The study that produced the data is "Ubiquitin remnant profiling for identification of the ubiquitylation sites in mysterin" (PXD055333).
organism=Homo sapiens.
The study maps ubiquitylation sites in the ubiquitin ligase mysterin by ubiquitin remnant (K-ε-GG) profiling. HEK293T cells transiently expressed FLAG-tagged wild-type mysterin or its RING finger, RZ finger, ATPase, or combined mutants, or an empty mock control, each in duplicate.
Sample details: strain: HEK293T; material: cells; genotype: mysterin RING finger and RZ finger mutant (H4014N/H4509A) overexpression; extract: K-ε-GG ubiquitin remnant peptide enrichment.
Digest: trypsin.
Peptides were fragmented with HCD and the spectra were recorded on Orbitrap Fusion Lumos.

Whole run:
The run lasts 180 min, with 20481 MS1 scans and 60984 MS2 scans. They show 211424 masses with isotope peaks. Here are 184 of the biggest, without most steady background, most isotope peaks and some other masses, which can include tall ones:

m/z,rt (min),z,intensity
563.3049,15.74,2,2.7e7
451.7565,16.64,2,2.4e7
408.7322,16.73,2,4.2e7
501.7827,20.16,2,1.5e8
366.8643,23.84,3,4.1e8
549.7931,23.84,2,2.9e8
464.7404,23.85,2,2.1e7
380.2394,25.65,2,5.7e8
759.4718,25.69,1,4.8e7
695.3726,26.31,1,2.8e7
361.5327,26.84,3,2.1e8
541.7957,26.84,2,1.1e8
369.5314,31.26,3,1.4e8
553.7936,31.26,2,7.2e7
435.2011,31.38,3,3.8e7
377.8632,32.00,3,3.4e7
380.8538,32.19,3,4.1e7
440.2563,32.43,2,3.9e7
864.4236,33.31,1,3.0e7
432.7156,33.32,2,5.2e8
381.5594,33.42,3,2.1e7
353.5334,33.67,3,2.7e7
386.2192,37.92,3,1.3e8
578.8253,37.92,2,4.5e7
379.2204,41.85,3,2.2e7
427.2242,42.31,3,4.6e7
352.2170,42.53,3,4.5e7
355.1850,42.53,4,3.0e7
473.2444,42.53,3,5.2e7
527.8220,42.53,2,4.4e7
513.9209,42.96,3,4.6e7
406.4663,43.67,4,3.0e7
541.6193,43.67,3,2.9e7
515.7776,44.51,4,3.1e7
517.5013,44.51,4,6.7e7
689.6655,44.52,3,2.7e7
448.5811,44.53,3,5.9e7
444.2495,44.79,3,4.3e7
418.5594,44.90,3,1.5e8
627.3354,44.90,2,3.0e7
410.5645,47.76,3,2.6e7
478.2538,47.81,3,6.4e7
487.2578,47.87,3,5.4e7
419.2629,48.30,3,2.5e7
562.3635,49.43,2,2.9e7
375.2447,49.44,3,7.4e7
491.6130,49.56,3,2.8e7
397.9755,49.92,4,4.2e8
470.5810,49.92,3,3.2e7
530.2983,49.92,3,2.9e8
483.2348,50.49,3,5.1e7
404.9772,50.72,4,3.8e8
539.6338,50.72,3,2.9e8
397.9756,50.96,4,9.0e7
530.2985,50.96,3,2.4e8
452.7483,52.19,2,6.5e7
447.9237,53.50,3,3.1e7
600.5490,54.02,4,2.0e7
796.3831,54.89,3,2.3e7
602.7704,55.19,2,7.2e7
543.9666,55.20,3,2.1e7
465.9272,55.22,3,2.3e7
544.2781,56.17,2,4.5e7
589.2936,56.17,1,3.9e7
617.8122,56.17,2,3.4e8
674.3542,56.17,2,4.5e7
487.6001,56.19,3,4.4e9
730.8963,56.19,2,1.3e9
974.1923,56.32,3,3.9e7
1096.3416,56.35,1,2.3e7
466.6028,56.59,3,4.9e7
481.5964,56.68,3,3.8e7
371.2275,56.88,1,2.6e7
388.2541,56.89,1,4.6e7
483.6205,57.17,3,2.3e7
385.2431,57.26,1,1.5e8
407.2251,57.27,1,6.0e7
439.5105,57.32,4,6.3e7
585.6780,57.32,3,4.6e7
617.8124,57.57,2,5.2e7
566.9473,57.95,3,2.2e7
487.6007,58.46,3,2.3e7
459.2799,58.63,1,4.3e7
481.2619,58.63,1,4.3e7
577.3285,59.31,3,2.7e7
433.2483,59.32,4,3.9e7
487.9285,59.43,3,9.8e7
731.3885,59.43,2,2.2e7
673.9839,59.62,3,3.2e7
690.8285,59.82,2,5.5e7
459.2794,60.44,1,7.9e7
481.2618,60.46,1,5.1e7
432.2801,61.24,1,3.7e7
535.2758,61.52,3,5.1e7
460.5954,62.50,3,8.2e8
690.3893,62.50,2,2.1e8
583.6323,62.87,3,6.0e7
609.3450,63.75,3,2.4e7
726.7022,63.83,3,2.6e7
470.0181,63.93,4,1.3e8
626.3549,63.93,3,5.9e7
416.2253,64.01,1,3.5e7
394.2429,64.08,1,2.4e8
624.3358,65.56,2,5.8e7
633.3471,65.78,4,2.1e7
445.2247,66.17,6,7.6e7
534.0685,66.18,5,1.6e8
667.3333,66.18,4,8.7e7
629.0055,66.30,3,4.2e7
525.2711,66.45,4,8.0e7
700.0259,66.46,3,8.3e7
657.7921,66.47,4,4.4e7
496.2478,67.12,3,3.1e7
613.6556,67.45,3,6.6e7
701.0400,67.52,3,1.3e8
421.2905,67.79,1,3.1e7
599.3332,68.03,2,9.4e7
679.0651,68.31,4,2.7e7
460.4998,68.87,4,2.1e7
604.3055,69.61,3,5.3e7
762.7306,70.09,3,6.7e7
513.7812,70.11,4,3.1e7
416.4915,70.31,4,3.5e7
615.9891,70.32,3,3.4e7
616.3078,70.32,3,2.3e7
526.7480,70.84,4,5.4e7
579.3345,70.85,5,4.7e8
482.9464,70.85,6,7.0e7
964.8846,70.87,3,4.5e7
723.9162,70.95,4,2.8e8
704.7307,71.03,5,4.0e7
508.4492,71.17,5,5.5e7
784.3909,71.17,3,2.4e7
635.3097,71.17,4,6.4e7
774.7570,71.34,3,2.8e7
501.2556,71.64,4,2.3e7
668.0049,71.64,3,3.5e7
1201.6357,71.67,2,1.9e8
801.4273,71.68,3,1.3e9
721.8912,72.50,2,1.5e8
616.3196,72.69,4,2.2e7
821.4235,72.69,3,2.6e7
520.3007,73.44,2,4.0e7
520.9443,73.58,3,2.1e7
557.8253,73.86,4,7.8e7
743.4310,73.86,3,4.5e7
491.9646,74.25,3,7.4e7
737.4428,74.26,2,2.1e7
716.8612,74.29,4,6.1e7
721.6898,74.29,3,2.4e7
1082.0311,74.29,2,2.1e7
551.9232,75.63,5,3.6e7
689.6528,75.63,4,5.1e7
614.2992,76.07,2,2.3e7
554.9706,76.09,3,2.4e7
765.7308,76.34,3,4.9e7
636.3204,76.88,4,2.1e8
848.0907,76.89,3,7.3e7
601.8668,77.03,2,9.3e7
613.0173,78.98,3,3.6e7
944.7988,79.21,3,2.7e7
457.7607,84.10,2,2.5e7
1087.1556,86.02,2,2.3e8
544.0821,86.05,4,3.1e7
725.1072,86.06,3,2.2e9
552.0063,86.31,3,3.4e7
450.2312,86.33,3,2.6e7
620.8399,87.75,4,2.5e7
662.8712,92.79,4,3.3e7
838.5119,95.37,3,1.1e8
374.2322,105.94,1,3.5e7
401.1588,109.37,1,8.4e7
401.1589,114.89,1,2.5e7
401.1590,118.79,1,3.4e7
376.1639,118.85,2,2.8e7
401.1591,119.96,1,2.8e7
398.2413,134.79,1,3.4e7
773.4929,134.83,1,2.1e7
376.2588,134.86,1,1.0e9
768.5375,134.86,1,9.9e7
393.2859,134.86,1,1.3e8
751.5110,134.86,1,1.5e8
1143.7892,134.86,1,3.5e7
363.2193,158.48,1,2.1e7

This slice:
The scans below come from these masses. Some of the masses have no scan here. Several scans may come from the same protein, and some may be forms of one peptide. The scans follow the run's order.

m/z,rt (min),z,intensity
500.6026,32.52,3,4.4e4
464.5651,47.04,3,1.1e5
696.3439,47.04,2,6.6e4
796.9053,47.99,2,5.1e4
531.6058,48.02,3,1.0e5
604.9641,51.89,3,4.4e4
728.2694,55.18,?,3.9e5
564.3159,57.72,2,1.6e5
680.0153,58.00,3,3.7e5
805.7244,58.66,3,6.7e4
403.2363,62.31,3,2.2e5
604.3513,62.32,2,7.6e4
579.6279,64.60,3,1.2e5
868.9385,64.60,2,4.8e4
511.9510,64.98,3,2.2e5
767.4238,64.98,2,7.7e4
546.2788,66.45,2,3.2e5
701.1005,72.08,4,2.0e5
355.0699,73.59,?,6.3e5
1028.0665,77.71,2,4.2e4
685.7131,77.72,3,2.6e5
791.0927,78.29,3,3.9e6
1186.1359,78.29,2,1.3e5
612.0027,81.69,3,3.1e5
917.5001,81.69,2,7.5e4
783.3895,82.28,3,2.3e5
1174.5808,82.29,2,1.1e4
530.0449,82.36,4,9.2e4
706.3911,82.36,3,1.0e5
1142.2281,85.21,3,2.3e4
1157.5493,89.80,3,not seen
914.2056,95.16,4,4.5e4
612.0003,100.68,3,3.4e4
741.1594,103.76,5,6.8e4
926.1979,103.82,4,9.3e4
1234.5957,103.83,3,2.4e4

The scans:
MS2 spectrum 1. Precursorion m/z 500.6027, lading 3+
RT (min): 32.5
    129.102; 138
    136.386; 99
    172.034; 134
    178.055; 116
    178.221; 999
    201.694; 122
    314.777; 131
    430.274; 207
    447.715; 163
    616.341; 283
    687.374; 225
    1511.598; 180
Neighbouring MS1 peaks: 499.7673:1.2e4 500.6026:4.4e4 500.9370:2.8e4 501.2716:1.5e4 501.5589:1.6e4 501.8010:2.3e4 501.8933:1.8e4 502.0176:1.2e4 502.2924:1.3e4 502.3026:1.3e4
Explained peaks: 430.27 (y4) | 616.34 (y6) | 687.37 (y7)
Suggested sequence: KQGK(+114.04)QEAADAALR
Assignment confidence: likely
Lower-ranked matches: K(+114.04)QGKQEAADAALR [long shot]
From: Double-stranded RNA-specific adenosine deaminase (ADAR, P55265)

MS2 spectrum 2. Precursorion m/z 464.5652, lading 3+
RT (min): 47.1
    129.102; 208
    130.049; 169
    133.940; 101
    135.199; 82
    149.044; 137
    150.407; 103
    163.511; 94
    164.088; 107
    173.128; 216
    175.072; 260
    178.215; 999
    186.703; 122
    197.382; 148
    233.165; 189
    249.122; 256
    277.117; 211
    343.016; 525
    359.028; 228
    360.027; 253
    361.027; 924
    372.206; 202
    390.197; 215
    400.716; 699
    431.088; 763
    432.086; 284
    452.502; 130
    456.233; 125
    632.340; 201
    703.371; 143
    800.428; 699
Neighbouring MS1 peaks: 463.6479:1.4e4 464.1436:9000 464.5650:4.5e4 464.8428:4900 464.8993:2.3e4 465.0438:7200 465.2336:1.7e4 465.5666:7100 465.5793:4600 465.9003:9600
Explained peaks: 390.20 (y4) | 632.34 (y5) | 703.37 (y6) | 800.43 (y7) | 400.72 (y7++) | 129.10 (y1-H2O) | 456.23 (y8-H2O++) | 175.07 (a2)
Suggested sequence: DSIFEPAK(+114.04)GGEK
Assignment confidence: very likely
From: Double-stranded RNA-specific adenosine deaminase (ADAR, P55265)

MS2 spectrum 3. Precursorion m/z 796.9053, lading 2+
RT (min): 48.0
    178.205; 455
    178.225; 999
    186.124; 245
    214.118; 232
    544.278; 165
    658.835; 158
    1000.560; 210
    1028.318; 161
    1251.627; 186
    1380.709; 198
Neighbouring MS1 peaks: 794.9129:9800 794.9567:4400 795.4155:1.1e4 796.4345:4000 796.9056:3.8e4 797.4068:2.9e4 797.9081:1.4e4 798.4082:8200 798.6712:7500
Explained peaks: 544.28 (y5) | 1000.56 (y8) | 214.12 (b2) | 186.12 (a2)
Suggested sequence: NVESYTK(+114.04)LGNPTR
Assignment confidence: very likely
From: Dolichyl-diphosphooligosaccharide--protein glycosyltransferase subunit 1 (RPN1, P04843)

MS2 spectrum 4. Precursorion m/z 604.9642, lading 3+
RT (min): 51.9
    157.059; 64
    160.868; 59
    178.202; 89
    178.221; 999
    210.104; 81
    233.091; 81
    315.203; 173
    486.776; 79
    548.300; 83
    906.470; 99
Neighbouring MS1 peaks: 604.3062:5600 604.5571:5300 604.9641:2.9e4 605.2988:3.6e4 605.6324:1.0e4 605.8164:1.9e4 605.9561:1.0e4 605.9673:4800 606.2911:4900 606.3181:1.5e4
Explained peaks: 315.20 (y3) | 906.47 (y8)
Suggested sequence: YNSQTAK(+114.04)DSIFEPAK
Assignment confidence: toss-up
From: Double-stranded RNA-specific adenosine deaminase (ADAR, P55265), if the peptide is right

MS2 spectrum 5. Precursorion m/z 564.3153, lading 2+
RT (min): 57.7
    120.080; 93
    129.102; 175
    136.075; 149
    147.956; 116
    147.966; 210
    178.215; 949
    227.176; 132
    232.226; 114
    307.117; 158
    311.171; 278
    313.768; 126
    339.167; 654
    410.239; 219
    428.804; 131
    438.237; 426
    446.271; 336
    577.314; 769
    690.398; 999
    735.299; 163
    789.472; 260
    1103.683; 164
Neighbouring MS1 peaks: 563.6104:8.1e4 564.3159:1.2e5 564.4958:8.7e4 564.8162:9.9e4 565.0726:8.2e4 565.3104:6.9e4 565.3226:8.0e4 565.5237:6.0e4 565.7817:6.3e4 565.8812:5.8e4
Explained peaks: 446.27 (y3) | 577.31 (y4) | 690.40 (y5) | 789.47 (y6) | 339.17 (b3) | 438.24 (b4) | 129.10 (y1-H2O) | 311.17 (a3) | 410.24 (a4)
Suggested sequence: (-17.03)-QNLVIMGK(+114.04)K
Assignment confidence: near certain
From: Dihydrofolate reductase (DHFR, P00374)

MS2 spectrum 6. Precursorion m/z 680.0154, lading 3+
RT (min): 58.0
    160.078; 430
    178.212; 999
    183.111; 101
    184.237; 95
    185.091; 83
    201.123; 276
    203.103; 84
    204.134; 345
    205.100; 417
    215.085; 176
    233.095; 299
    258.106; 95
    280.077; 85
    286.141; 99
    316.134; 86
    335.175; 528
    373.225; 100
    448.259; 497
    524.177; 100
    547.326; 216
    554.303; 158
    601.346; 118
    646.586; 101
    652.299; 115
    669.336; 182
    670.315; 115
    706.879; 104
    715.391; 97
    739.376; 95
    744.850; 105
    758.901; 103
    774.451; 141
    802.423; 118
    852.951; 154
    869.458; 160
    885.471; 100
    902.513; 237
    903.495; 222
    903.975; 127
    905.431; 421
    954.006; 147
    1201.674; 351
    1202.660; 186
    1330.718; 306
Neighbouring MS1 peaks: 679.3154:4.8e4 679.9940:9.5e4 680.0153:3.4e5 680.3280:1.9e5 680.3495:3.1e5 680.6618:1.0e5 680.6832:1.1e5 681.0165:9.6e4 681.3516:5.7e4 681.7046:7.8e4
Explained peaks: 204.13 (y2) | 335.18 (y3) | 448.26 (y4) | 547.33 (y5) | 774.45 (y7) | 902.51 (y8) | 1201.67 (y10) | 601.35 (y10++) | 1330.72 (y11) | 715.39 (y12++) | 758.90 (y13++) | 802.42 (y14++) | 852.95 (y15++) | 954.01 (y17++) | 233.10 (b2) | 885.47 (y8-NH3) | 706.88 (y12-NH3++) | 215.09 (b2-H2O) | 316.13 (b3-H2O) | 205.10 (a2) | 185.09 (int(TT-H2O)) | 203.10 (int(TT)) | 286.14 (int(VEG))
Suggested sequence: MTTTSSVEGK(+114.04)QNLVIMGK
Assignment confidence: near certain
From: Dihydrofolate reductase (DHFR, P00374)

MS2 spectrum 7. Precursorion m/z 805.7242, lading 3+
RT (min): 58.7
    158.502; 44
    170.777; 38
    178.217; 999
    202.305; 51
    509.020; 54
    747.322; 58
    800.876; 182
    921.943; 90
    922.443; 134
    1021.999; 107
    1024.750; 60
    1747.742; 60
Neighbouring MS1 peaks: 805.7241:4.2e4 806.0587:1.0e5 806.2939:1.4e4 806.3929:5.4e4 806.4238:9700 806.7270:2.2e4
Explained peaks: 800.88 (y14++) | 921.94 (y15++) | 1022.00 (y17++) | 922.44 (y15++ iso1)
Suggested sequence: GDSLSLK(+114.04)GETVNDC(+57.02)HAEIISR
Assignment confidence: toss-up
From: Double-stranded RNA-specific adenosine deaminase (ADAR, P55265), if the peptide is right

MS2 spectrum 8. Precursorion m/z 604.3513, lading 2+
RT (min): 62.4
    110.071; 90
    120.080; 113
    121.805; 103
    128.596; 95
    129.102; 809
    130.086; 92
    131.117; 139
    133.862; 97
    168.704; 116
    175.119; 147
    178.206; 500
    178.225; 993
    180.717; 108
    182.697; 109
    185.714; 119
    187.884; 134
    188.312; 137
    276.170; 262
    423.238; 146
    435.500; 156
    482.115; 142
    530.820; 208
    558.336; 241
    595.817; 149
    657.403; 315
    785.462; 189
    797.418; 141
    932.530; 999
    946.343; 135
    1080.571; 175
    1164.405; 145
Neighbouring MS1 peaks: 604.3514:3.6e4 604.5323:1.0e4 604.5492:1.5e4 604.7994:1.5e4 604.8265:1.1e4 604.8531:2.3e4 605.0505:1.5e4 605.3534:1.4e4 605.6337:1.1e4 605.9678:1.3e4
Explained peaks: 175.12 (y1) | 558.34 (y5) | 657.40 (y6) | 785.46 (y7) | 932.53 (y8) | 530.82 (y9++) | 276.17 (b2) | 423.24 (b3) | 120.08 (F immonium)
Suggested sequence: FKFQVVINGR
Assignment confidence: near certain
From: Double-stranded RNA-specific adenosine deaminase (ADAR, P55265)

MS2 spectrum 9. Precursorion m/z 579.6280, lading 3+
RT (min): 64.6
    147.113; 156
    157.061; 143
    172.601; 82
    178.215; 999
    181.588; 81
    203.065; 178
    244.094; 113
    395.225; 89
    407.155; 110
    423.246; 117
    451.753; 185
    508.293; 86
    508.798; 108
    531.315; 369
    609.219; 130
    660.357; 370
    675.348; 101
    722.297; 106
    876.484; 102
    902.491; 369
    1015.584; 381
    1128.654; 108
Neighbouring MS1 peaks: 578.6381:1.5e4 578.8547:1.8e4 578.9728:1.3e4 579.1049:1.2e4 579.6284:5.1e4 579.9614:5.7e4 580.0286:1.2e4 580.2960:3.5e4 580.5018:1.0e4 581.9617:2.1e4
Explained peaks: 147.11 (y1) | 531.32 (y5) | 660.36 (y6) | 902.49 (y7) | 451.75 (y7++) | 1015.58 (y8) | 508.29 (y8++) | 1128.65 (y9) | 203.07 (b2) | 609.22 (b5) | 722.30 (b6) | 244.09 (int(DQ)) | 407.16 (int(QDY)) | 508.80 (y8++ iso1)
Suggested sequence: SDQDYILK(+114.04)EGDLVK
Assignment confidence: near certain
From: Proliferation-associated protein 2G4 (PA2G4, Q9UQ80)

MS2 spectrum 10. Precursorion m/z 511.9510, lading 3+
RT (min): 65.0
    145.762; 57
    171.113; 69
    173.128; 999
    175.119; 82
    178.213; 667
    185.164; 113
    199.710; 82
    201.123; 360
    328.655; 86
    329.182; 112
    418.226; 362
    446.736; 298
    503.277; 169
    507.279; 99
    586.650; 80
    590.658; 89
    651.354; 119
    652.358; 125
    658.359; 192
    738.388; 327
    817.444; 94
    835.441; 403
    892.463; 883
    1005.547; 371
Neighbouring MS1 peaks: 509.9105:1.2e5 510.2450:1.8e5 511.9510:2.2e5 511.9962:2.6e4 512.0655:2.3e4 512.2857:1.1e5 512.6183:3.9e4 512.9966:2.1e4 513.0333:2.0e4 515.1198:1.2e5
Explained peaks: 175.12 (y1) | 651.35 (y4) | 738.39 (y5) | 835.44 (y6) | 418.23 (y6++) | 892.46 (y7) | 446.74 (y7++) | 1005.55 (y8) | 503.28 (y8++) | 201.12 (b2) | 329.18 (b3) | 658.36 (y11-H2O++) | 173.13 (a2) | 171.11 (int(LG))
Suggested sequence: SLQSLLGPSSK(+114.04)FR
Assignment confidence: near certain
From: Coronin-7 (CORO7, P57737)

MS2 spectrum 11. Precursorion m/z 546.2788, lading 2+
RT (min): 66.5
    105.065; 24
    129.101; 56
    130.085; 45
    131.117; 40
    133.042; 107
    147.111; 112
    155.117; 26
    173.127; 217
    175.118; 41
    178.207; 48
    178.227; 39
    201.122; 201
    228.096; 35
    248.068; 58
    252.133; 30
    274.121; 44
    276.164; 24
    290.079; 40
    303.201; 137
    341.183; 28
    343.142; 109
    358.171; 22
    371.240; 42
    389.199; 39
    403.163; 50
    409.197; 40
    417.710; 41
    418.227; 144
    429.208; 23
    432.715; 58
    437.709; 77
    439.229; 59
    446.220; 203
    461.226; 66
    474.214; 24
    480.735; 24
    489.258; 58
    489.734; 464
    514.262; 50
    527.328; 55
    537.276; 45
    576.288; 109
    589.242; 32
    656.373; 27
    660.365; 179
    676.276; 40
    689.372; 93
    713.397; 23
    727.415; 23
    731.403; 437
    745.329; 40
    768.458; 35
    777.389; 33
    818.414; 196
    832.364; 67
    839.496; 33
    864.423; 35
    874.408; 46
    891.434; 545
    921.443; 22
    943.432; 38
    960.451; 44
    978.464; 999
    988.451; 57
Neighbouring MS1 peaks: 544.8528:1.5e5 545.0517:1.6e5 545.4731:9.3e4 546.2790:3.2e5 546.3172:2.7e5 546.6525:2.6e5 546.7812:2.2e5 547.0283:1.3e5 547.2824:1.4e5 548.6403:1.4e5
Explained peaks: 147.11 (y1) | 303.20 (y3) | 418.23 (y4) | 660.37 (y5) | 731.40 (y6) | 891.43 (y7) | 446.22 (y7++) | 978.46 (y8) | 489.73 (y8++) | 201.12 (b2) | 129.10 (y1-H2O) | 130.09 (y1-NH3) | 713.40 (y6-H2O) | 874.41 (y7-NH3) | 437.71 (y7-NH3++) | 960.45 (y8-H2O) | 480.74 (y8-H2O++) | 343.14 (b3-H2O) | 173.13 (a2) | 537.28 (p-H2O++) | 248.07 (int(SC(+57.02))) | 358.17 (int(K(+114.04)D)) | 429.21 (int(AK(+114.04)D)) | 474.21 (int(C(+57.02)AK(+114.04))) | 514.26 (int(K(+114.04)DGV)) | 589.24 (int(C(+57.02)AK(+114.04)D)) | 133.04 (C(cam) immonium)
Suggested sequence: ISC(+57.02)AK(+114.04)DGVK
Assignment confidence: near certain
From: Proliferating cell nuclear antigen (PCNA, P12004)

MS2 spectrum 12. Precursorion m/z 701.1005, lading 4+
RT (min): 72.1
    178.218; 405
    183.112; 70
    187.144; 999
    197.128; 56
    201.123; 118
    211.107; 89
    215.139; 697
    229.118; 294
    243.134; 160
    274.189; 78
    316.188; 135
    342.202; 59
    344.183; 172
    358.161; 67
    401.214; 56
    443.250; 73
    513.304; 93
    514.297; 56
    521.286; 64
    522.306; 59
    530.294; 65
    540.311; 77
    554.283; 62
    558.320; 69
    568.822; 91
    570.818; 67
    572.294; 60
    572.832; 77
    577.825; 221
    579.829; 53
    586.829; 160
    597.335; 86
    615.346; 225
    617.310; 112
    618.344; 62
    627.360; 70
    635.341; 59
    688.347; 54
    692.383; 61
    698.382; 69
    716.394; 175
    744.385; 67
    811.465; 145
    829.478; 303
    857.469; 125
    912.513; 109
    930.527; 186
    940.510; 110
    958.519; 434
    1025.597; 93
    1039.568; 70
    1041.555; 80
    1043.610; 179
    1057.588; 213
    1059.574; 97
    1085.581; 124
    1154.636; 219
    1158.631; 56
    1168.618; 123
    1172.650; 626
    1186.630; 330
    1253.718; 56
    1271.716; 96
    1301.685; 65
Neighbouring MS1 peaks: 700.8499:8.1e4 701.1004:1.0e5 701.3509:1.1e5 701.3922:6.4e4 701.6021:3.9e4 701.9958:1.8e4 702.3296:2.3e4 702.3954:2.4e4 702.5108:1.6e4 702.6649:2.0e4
Explained peaks: none made
Suggested sequence: unknown

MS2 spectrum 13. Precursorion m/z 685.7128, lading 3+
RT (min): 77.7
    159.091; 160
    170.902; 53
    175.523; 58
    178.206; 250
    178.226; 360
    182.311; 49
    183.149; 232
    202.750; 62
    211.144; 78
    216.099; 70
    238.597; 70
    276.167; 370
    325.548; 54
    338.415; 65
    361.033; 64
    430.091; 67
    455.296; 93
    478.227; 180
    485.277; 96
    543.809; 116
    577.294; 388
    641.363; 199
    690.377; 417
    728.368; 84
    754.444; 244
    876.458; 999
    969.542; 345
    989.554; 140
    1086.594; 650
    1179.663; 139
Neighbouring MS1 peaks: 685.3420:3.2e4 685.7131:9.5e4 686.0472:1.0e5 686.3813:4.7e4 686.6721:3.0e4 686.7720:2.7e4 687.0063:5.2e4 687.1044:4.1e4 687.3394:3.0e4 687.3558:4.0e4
Explained peaks: 276.17 (y2) | 478.23 (y4) | 577.29 (y5) | 690.38 (y6) | 876.46 (y7) | 989.55 (y8) | 1086.59 (y9) | 543.81 (y9++) | 455.30 (b3) | 641.36 (b5) | 754.44 (b6) | 969.54 (b8) | 485.28 (b8++) | 1179.66 (b10) | 183.15 (int(PI-CO)) | 211.14 (int(PI)) | 216.10 (int(SQ)) | 159.09 (W immonium)
Suggested sequence: K(+114.04)IVEGISQPIWLVSDTR
Assignment confidence: near certain
From: Phosphomevalonate kinase (PMVK, Q15126)

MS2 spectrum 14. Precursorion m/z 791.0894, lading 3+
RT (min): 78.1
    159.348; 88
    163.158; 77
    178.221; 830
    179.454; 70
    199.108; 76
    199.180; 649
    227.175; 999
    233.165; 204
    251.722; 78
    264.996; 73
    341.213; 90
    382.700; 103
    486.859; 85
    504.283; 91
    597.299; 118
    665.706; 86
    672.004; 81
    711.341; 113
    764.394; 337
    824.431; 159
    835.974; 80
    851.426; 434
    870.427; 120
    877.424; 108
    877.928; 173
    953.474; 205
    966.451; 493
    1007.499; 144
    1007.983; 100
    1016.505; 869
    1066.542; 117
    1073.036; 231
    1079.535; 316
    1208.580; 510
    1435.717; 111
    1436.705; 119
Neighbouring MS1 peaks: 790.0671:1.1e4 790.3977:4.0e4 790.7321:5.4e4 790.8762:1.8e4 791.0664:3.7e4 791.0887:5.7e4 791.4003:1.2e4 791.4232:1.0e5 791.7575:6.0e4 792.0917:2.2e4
Explained peaks: 764.39 (y6) | 382.70 (y6++) | 851.43 (y7) | 966.45 (y8) | 1079.54 (y9) | 1208.58 (y10) | 1435.72 (y12) | 1016.51 (y17++) | 1073.04 (y18++) | 227.18 (b2) | 1007.50 (y17-H2O++) | 1007.98 (y17-NH3++) | 199.18 (a2) | 597.30 (int(PEGAK(+114.04))) | 711.34 (int(PEGAK(+114.04)N))
Suggested sequence: IILPEGAK(+114.04)NIEIDSPYEISR
Assignment confidence: very likely
From: Dolichyl-diphosphooligosaccharide--protein glycosyltransferase subunit 1 (RPN1, P04843)

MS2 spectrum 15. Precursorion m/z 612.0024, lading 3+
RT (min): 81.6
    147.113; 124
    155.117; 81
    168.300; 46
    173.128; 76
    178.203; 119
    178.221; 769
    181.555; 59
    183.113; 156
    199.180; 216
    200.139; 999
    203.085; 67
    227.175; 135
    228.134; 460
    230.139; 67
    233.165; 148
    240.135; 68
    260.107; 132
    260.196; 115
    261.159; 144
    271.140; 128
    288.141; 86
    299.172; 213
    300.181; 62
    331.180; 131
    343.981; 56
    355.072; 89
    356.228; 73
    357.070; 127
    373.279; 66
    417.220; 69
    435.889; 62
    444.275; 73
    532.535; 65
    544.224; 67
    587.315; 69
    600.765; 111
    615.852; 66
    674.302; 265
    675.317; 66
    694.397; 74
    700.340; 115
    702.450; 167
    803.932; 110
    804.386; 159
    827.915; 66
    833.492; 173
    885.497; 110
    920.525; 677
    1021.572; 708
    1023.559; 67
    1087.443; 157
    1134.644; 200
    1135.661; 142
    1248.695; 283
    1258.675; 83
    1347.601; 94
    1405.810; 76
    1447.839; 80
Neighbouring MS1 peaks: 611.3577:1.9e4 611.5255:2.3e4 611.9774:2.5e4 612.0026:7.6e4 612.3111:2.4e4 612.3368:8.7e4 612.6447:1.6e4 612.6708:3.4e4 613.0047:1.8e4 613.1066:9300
Explained peaks: 147.11 (y1) | 260.20 (y2) | 373.28 (y3) | 702.45 (y5) | 833.49 (y6) | 920.53 (y7) | 1021.57 (y8) | 1134.64 (y9) | 1248.70 (y10) | 803.93 (y14++) | 228.13 (b2) | 299.17 (b3) | 700.34 (b7) | 615.85 (y10-H2O++) | 694.40 (y12-NH3++) | 200.14 (a2) | 199.18 (int(IL-CO)) | 203.09 (int(AM)) | 227.18 (int(IL)) | 260.11 (int(AMG)) | 271.14 (int(GVN)) | 356.23 (int(K(+114.04)I))
Suggested sequence: NLAMGVNLTSMSK(+114.04)ILK
Assignment confidence: near certain
From: Proliferating cell nuclear antigen (PCNA, P12004)

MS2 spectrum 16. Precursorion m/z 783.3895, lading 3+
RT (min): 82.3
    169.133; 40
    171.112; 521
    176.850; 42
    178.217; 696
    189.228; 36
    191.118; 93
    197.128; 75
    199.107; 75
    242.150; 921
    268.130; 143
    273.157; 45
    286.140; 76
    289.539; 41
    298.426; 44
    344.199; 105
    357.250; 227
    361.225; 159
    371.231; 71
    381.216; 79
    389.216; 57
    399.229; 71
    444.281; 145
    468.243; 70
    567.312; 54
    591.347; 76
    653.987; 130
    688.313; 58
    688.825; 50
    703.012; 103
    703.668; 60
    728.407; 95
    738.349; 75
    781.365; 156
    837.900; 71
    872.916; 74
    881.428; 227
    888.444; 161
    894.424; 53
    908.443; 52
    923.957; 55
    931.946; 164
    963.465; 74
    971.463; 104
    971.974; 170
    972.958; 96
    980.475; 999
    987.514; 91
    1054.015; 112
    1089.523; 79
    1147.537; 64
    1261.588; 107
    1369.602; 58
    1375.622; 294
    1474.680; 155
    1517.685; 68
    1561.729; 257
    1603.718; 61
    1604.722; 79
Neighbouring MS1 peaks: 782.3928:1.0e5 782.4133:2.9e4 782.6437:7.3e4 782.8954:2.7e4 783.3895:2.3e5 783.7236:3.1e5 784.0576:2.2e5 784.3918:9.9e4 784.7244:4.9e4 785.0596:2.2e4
Explained peaks: 357.25 (y3) | 444.28 (y4) | 591.35 (y5) | 728.41 (y6) | 888.44 (y7) | 987.51 (y8) | 1147.54 (y9) | 1261.59 (y10) | 1375.62 (y11) | 688.31 (y11++) | 1474.68 (y12) | 1561.73 (y13) | 781.37 (y13++) | 837.90 (y14++) | 881.43 (y15++) | 931.95 (y16++) | 980.48 (y17++) | 1054.02 (y18++) | 703.01 (y18+++) | 1089.52 (y19++) | 171.11 (b2) | 242.15 (b3) | 389.22 (b4) | 872.92 (y15-NH3++) | 971.46 (y17-H2O++) | 971.97 (y17-NH3++) | 1603.72 (b15-NH3) | 361.23 (a4) | 199.11 (int(PT)) | 268.13 (int(PTS-H2O)) | 286.14 (int(PTS)) | 1604.72 (b15-NH3 iso1)
Suggested sequence: GIAFPTSISVNNC(+57.02)VC(+57.02)HFSPLK
Assignment confidence: near certain
From: Proliferation-associated protein 2G4 (PA2G4, Q9UQ80)

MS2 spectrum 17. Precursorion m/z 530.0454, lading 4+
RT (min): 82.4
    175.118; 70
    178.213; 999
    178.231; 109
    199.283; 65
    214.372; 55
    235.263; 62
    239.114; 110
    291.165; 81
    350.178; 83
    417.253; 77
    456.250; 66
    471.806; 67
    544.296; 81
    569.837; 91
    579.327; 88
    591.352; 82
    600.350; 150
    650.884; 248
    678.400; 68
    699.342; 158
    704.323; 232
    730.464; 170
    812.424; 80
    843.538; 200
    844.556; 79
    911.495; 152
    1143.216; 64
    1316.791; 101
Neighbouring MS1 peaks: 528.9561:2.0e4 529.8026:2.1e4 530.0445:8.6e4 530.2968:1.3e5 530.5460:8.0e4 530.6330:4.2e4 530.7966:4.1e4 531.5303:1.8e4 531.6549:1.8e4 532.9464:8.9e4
Explained peaks: 175.12 (y1) | 417.25 (y3) | 730.46 (y6) | 843.54 (y7) | 471.81 (y8++) | 600.35 (y10++) | 650.88 (y11++) | 544.30 (b4) | 704.32 (b5) | 591.35 (y10-H2O++)
Suggested sequence: MK(+114.04)VAC(+57.02)ITEQVLTLVNKR
Assignment confidence: near certain
From: Dolichyl-diphosphooligosaccharide--protein glycosyltransferase subunit 1 (RPN1, P04843)

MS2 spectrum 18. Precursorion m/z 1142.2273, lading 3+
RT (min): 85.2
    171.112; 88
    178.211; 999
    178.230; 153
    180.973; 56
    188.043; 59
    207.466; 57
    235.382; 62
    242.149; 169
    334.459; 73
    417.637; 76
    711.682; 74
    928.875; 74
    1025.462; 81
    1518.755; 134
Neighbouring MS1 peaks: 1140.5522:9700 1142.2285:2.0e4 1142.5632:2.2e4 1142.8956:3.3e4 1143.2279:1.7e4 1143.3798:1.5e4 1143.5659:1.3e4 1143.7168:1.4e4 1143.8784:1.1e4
Relative to scan 16, the neutral mass is about 1076.51 Da heavier. The peaks in common include that scan's b2 and b3. Moved by the same mass, divided by the ion's charge: scan 16's y17++ to 1518.76 (y25++ here).
Explained peaks: 1518.76 (y25++) | 171.11 (b2) | 242.15 (b3)
Suggested sequence: GIAFPTSISVNNC(+57.02)VC(+57.02)HFSPLK(+114.04)SDQDYILK
Assignment confidence: toss-up
Lower-ranked matches: GIAFPTSISVNNC(+57.02)VC(+57.02)HFSPLKSDQDYILK(+114.04) [long shot]
From: Proliferation-associated protein 2G4 (PA2G4, Q9UQ80), if the peptide is right

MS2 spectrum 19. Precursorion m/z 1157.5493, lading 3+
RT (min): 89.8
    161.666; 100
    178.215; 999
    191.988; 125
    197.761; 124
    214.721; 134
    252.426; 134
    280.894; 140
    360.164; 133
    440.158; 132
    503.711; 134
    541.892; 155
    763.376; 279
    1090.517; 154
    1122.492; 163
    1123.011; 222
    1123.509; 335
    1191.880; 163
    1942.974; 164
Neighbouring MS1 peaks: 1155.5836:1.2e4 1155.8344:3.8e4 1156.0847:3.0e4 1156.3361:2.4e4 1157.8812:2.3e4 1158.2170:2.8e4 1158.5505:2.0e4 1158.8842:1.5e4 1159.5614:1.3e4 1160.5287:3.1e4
Explained peaks: 763.38 (y7) | 1122.49 (y18++) | 360.16 (b3)
Suggested sequence: LMDLDVEQLGIPEQEYSC(+57.02)VVK(+114.04)M(+15.99)PSGEFAR
Assignment confidence: toss-up
From: Proliferating cell nuclear antigen (PCNA, P12004), if the peptide is right

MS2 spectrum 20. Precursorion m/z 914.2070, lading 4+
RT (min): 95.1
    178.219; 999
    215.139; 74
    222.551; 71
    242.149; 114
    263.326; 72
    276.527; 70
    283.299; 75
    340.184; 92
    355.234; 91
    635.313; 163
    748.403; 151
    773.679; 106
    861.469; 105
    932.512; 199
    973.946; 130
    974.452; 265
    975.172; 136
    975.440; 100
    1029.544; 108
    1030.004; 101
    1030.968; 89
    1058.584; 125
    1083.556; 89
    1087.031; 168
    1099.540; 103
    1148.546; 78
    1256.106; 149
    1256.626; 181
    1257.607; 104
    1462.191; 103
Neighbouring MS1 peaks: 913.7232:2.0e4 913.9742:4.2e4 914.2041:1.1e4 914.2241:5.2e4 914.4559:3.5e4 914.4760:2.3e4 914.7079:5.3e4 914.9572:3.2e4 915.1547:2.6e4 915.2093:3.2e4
Explained peaks: 635.31 (y6) | 748.40 (y7) | 861.47 (y8) | 932.51 (y9) | 215.14 (b2)
Suggested sequence: ITSGPFEPDLYKSEMEVQDAELK(+114.04)ALLQSSASR
Assignment confidence: toss-up
Lower-ranked matches: ITSGPFEPDLYK(+114.04)SEMEVQDAELKALLQSSASR [long shot]
From: Proliferation-associated protein 2G4 (PA2G4, Q9UQ80), if the peptide is right

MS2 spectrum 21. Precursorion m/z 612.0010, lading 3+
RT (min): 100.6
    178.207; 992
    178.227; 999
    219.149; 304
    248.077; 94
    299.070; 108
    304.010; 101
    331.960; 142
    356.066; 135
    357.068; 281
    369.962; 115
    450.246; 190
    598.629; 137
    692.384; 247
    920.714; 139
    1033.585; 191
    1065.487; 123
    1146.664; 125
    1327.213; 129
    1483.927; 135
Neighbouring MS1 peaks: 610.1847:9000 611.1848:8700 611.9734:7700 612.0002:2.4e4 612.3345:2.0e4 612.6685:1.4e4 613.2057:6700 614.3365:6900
Explained peaks: 450.25 (y4) | 692.38 (y5) | 1033.59 (y8) | 1146.66 (y9) | 219.15 (a2)
Suggested sequence: FVDPSAALDLLK(+114.04)GAFR
Assignment confidence: very likely
From: Ubiquitin carboxyl-terminal hydrolase 28 (USP28, Q96RU2)

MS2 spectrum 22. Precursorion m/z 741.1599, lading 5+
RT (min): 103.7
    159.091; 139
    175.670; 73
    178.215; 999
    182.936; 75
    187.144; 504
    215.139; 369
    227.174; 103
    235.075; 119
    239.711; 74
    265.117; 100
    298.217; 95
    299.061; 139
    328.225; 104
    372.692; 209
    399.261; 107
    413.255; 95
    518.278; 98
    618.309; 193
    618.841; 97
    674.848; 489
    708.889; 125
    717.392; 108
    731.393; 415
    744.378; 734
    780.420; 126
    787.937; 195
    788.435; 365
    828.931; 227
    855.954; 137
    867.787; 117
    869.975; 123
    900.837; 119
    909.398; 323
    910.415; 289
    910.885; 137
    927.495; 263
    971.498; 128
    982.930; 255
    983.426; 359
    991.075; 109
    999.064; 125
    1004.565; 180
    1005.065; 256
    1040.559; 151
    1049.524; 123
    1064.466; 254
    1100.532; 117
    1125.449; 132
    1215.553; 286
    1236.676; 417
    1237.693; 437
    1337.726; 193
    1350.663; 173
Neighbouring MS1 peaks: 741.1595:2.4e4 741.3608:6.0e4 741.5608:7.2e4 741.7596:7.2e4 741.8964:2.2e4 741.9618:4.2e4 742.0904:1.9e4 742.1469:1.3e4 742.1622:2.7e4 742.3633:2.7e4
Explained peaks: 518.28 (y4) | 744.38 (y6) | 372.69 (y6++) | 1215.55 (y10) | 909.40 (y15++) | 982.93 (y16++) | 1064.47 (y17++) | 1049.52 (b9) | 618.31 (b10++) | 674.85 (b11++) | 731.39 (b12++) | 787.94 (b13++) | 971.50 (b16++) | 413.26 (int(WLL)) | 159.09 (W immonium) | 788.44 (b13++ iso1) | 983.43 (y16++ iso1)
Suggested sequence: KTDKDYLGQWLLIYFGFTHC(+57.02)PDVC(+57.02)PEELEK
Assignment confidence: very likely
From: Protein SCO1 homolog, mitochondrial (SCO1, O75880)

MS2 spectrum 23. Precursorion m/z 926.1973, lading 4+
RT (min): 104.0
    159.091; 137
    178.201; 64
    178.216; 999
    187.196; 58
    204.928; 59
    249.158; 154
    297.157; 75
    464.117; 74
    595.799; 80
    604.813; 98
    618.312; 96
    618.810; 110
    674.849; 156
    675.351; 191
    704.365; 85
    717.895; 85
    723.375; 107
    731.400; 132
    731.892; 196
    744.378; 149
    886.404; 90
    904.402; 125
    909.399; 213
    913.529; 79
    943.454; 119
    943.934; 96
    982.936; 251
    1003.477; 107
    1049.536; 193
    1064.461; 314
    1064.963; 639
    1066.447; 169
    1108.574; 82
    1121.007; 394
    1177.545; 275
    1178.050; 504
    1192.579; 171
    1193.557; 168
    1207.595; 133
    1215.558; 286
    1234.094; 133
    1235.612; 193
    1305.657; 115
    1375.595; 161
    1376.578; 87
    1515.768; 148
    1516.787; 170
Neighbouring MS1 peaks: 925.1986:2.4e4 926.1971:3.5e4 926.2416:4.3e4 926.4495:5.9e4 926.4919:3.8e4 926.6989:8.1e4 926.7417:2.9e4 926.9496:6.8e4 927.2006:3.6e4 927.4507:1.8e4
Same neutral mass as scan 22, at another charge and at about the same time. Recurring here: that scan's b10++, b11++, b12++, y6, y10, y15++, y16++ and y17++.
Explained peaks: 744.38 (y6) | 904.40 (y7) | 1003.48 (y8) | 1215.56 (y10) | 1375.60 (y11) | 909.40 (y15++) | 982.94 (y16++) | 1064.46 (y17++) | 1121.01 (y18++) | 1177.55 (y19++) | 1234.09 (y20++) | 1049.54 (b9) | 1235.61 (b10) | 618.31 (b10++) | 674.85 (b11++) | 731.40 (b12++) | 886.40 (y7-H2O) | 159.09 (W immonium) | 618.81 (b10++ iso1) | 675.35 (b11++ iso1) | 1064.96 (y17++ iso1) | 1178.05 (y19++ iso1)
Suggested sequence: KTDKDYLGQWLLIYFGFTHC(+57.02)PDVC(+57.02)PEELEK
Assignment confidence: very likely
From: Protein SCO1 homolog, mitochondrial (SCO1, O75880)

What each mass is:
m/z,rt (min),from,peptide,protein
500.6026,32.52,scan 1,KQGK(+114.04)QEAADAALR (site uncertain),ADAR
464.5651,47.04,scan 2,DSIFEPAK(+114.04)GGEK,ADAR
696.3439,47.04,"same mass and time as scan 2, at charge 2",DSIFEPAK(+114.04)GGEK,ADAR
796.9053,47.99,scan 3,NVESYTK(+114.04)LGNPTR,RPN1
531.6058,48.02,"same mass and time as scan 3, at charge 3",NVESYTK(+114.04)LGNPTR,RPN1
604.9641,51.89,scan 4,YNSQTAK(+114.04)DSIFEPAK (uncertain),"ADAR, if the peptide is right"
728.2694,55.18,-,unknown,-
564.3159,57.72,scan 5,(-17.03)-QNLVIMGK(+114.04)K,DHFR
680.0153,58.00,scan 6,MTTTSSVEGK(+114.04)QNLVIMGK,DHFR
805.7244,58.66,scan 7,GDSLSLK(+114.04)GETVNDC(+57.02)HAEIISR (uncertain),"ADAR, if the peptide is right"
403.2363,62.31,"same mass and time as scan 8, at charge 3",FKFQVVINGR,ADAR
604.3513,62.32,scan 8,FKFQVVINGR,ADAR
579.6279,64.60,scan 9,SDQDYILK(+114.04)EGDLVK,PA2G4
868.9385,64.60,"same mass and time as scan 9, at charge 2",SDQDYILK(+114.04)EGDLVK,PA2G4
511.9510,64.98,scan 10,SLQSLLGPSSK(+114.04)FR,CORO7
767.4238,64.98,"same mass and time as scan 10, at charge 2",SLQSLLGPSSK(+114.04)FR,CORO7
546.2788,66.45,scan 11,ISC(+57.02)AK(+114.04)DGVK,PCNA
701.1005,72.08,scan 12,unknown,-
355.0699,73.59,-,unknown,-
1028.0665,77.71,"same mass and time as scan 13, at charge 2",K(+114.04)IVEGISQPIWLVSDTR,PMVK
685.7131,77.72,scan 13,K(+114.04)IVEGISQPIWLVSDTR,PMVK
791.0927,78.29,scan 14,IILPEGAK(+114.04)NIEIDSPYEISR,RPN1
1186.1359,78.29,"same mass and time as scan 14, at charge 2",IILPEGAK(+114.04)NIEIDSPYEISR,RPN1
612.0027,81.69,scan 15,NLAMGVNLTSMSK(+114.04)ILK,PCNA
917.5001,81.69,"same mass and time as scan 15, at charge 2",NLAMGVNLTSMSK(+114.04)ILK,PCNA
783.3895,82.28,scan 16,GIAFPTSISVNNC(+57.02)VC(+57.02)HFSPLK,PA2G4
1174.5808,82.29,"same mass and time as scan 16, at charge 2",GIAFPTSISVNNC(+57.02)VC(+57.02)HFSPLK,PA2G4
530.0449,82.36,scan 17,MK(+114.04)VAC(+57.02)ITEQVLTLVNKR,RPN1
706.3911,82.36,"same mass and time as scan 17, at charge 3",MK(+114.04)VAC(+57.02)ITEQVLTLVNKR,RPN1
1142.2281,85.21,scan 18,GIAFPTSISVNNC(+57.02)VC(+57.02)HFSPLK(+114.04)SDQDYILK (uncertain),"PA2G4, if the peptide is right"
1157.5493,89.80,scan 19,LMDLDVEQLGIPEQEYSC(+57.02)VVK(+114.04)M(+15.99)PSGEFAR (uncertain),"PCNA, if the peptide is right"
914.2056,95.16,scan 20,ITSGPFEPDLYKSEMEVQDAELK(+114.04)ALLQSSASR (only a guess),"PA2G4, if the peptide is right"
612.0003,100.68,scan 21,FVDPSAALDLLK(+114.04)GAFR,USP28
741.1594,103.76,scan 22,KTDKDYLGQWLLIYFGFTHC(+57.02)PDVC(+57.02)PEELEK,SCO1
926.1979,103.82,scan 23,KTDKDYLGQWLLIYFGFTHC(+57.02)PDVC(+57.02)PEELEK,SCO1
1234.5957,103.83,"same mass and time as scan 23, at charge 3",KTDKDYLGQWLLIYFGFTHC(+57.02)PDVC(+57.02)PEELEK,SCO1

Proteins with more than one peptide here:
- Scans 1, 2 and 8: 3 peptides of Double-stranded RNA-specific adenosine deaminase (ADAR, P55265). These scans cover residues 535-544, 778-790 and 937-948 of its 1226 residues. Scans 4 and 7 may belong here too.
- Scans 3, 14 and 17: 3 peptides of Dolichyl-diphosphooligosaccharide--protein glycosyltransferase subunit 1 (RPN1, P04843). These scans cover residues 181-193, 372-391 and 473-489 of its 607 residues.
- Scans 5 and 6: 2 peptides of Dihydrofolate reductase (DHFR, P00374). These scans cover residues 38-56 of its 187 residues.
- Scans 9 and 16: 2 peptides of Proliferation-associated protein 2G4 (PA2G4, Q9UQ80). These scans cover residues 73-107 of its 394 residues. Scans 18 and 20 may belong here too.
- Scans 11 and 15: 2 peptides of Proliferating cell nuclear antigen (PCNA, P12004). These scans cover residues 65-80 and 160-168 of its 261 residues. Scan 19 may belong here too.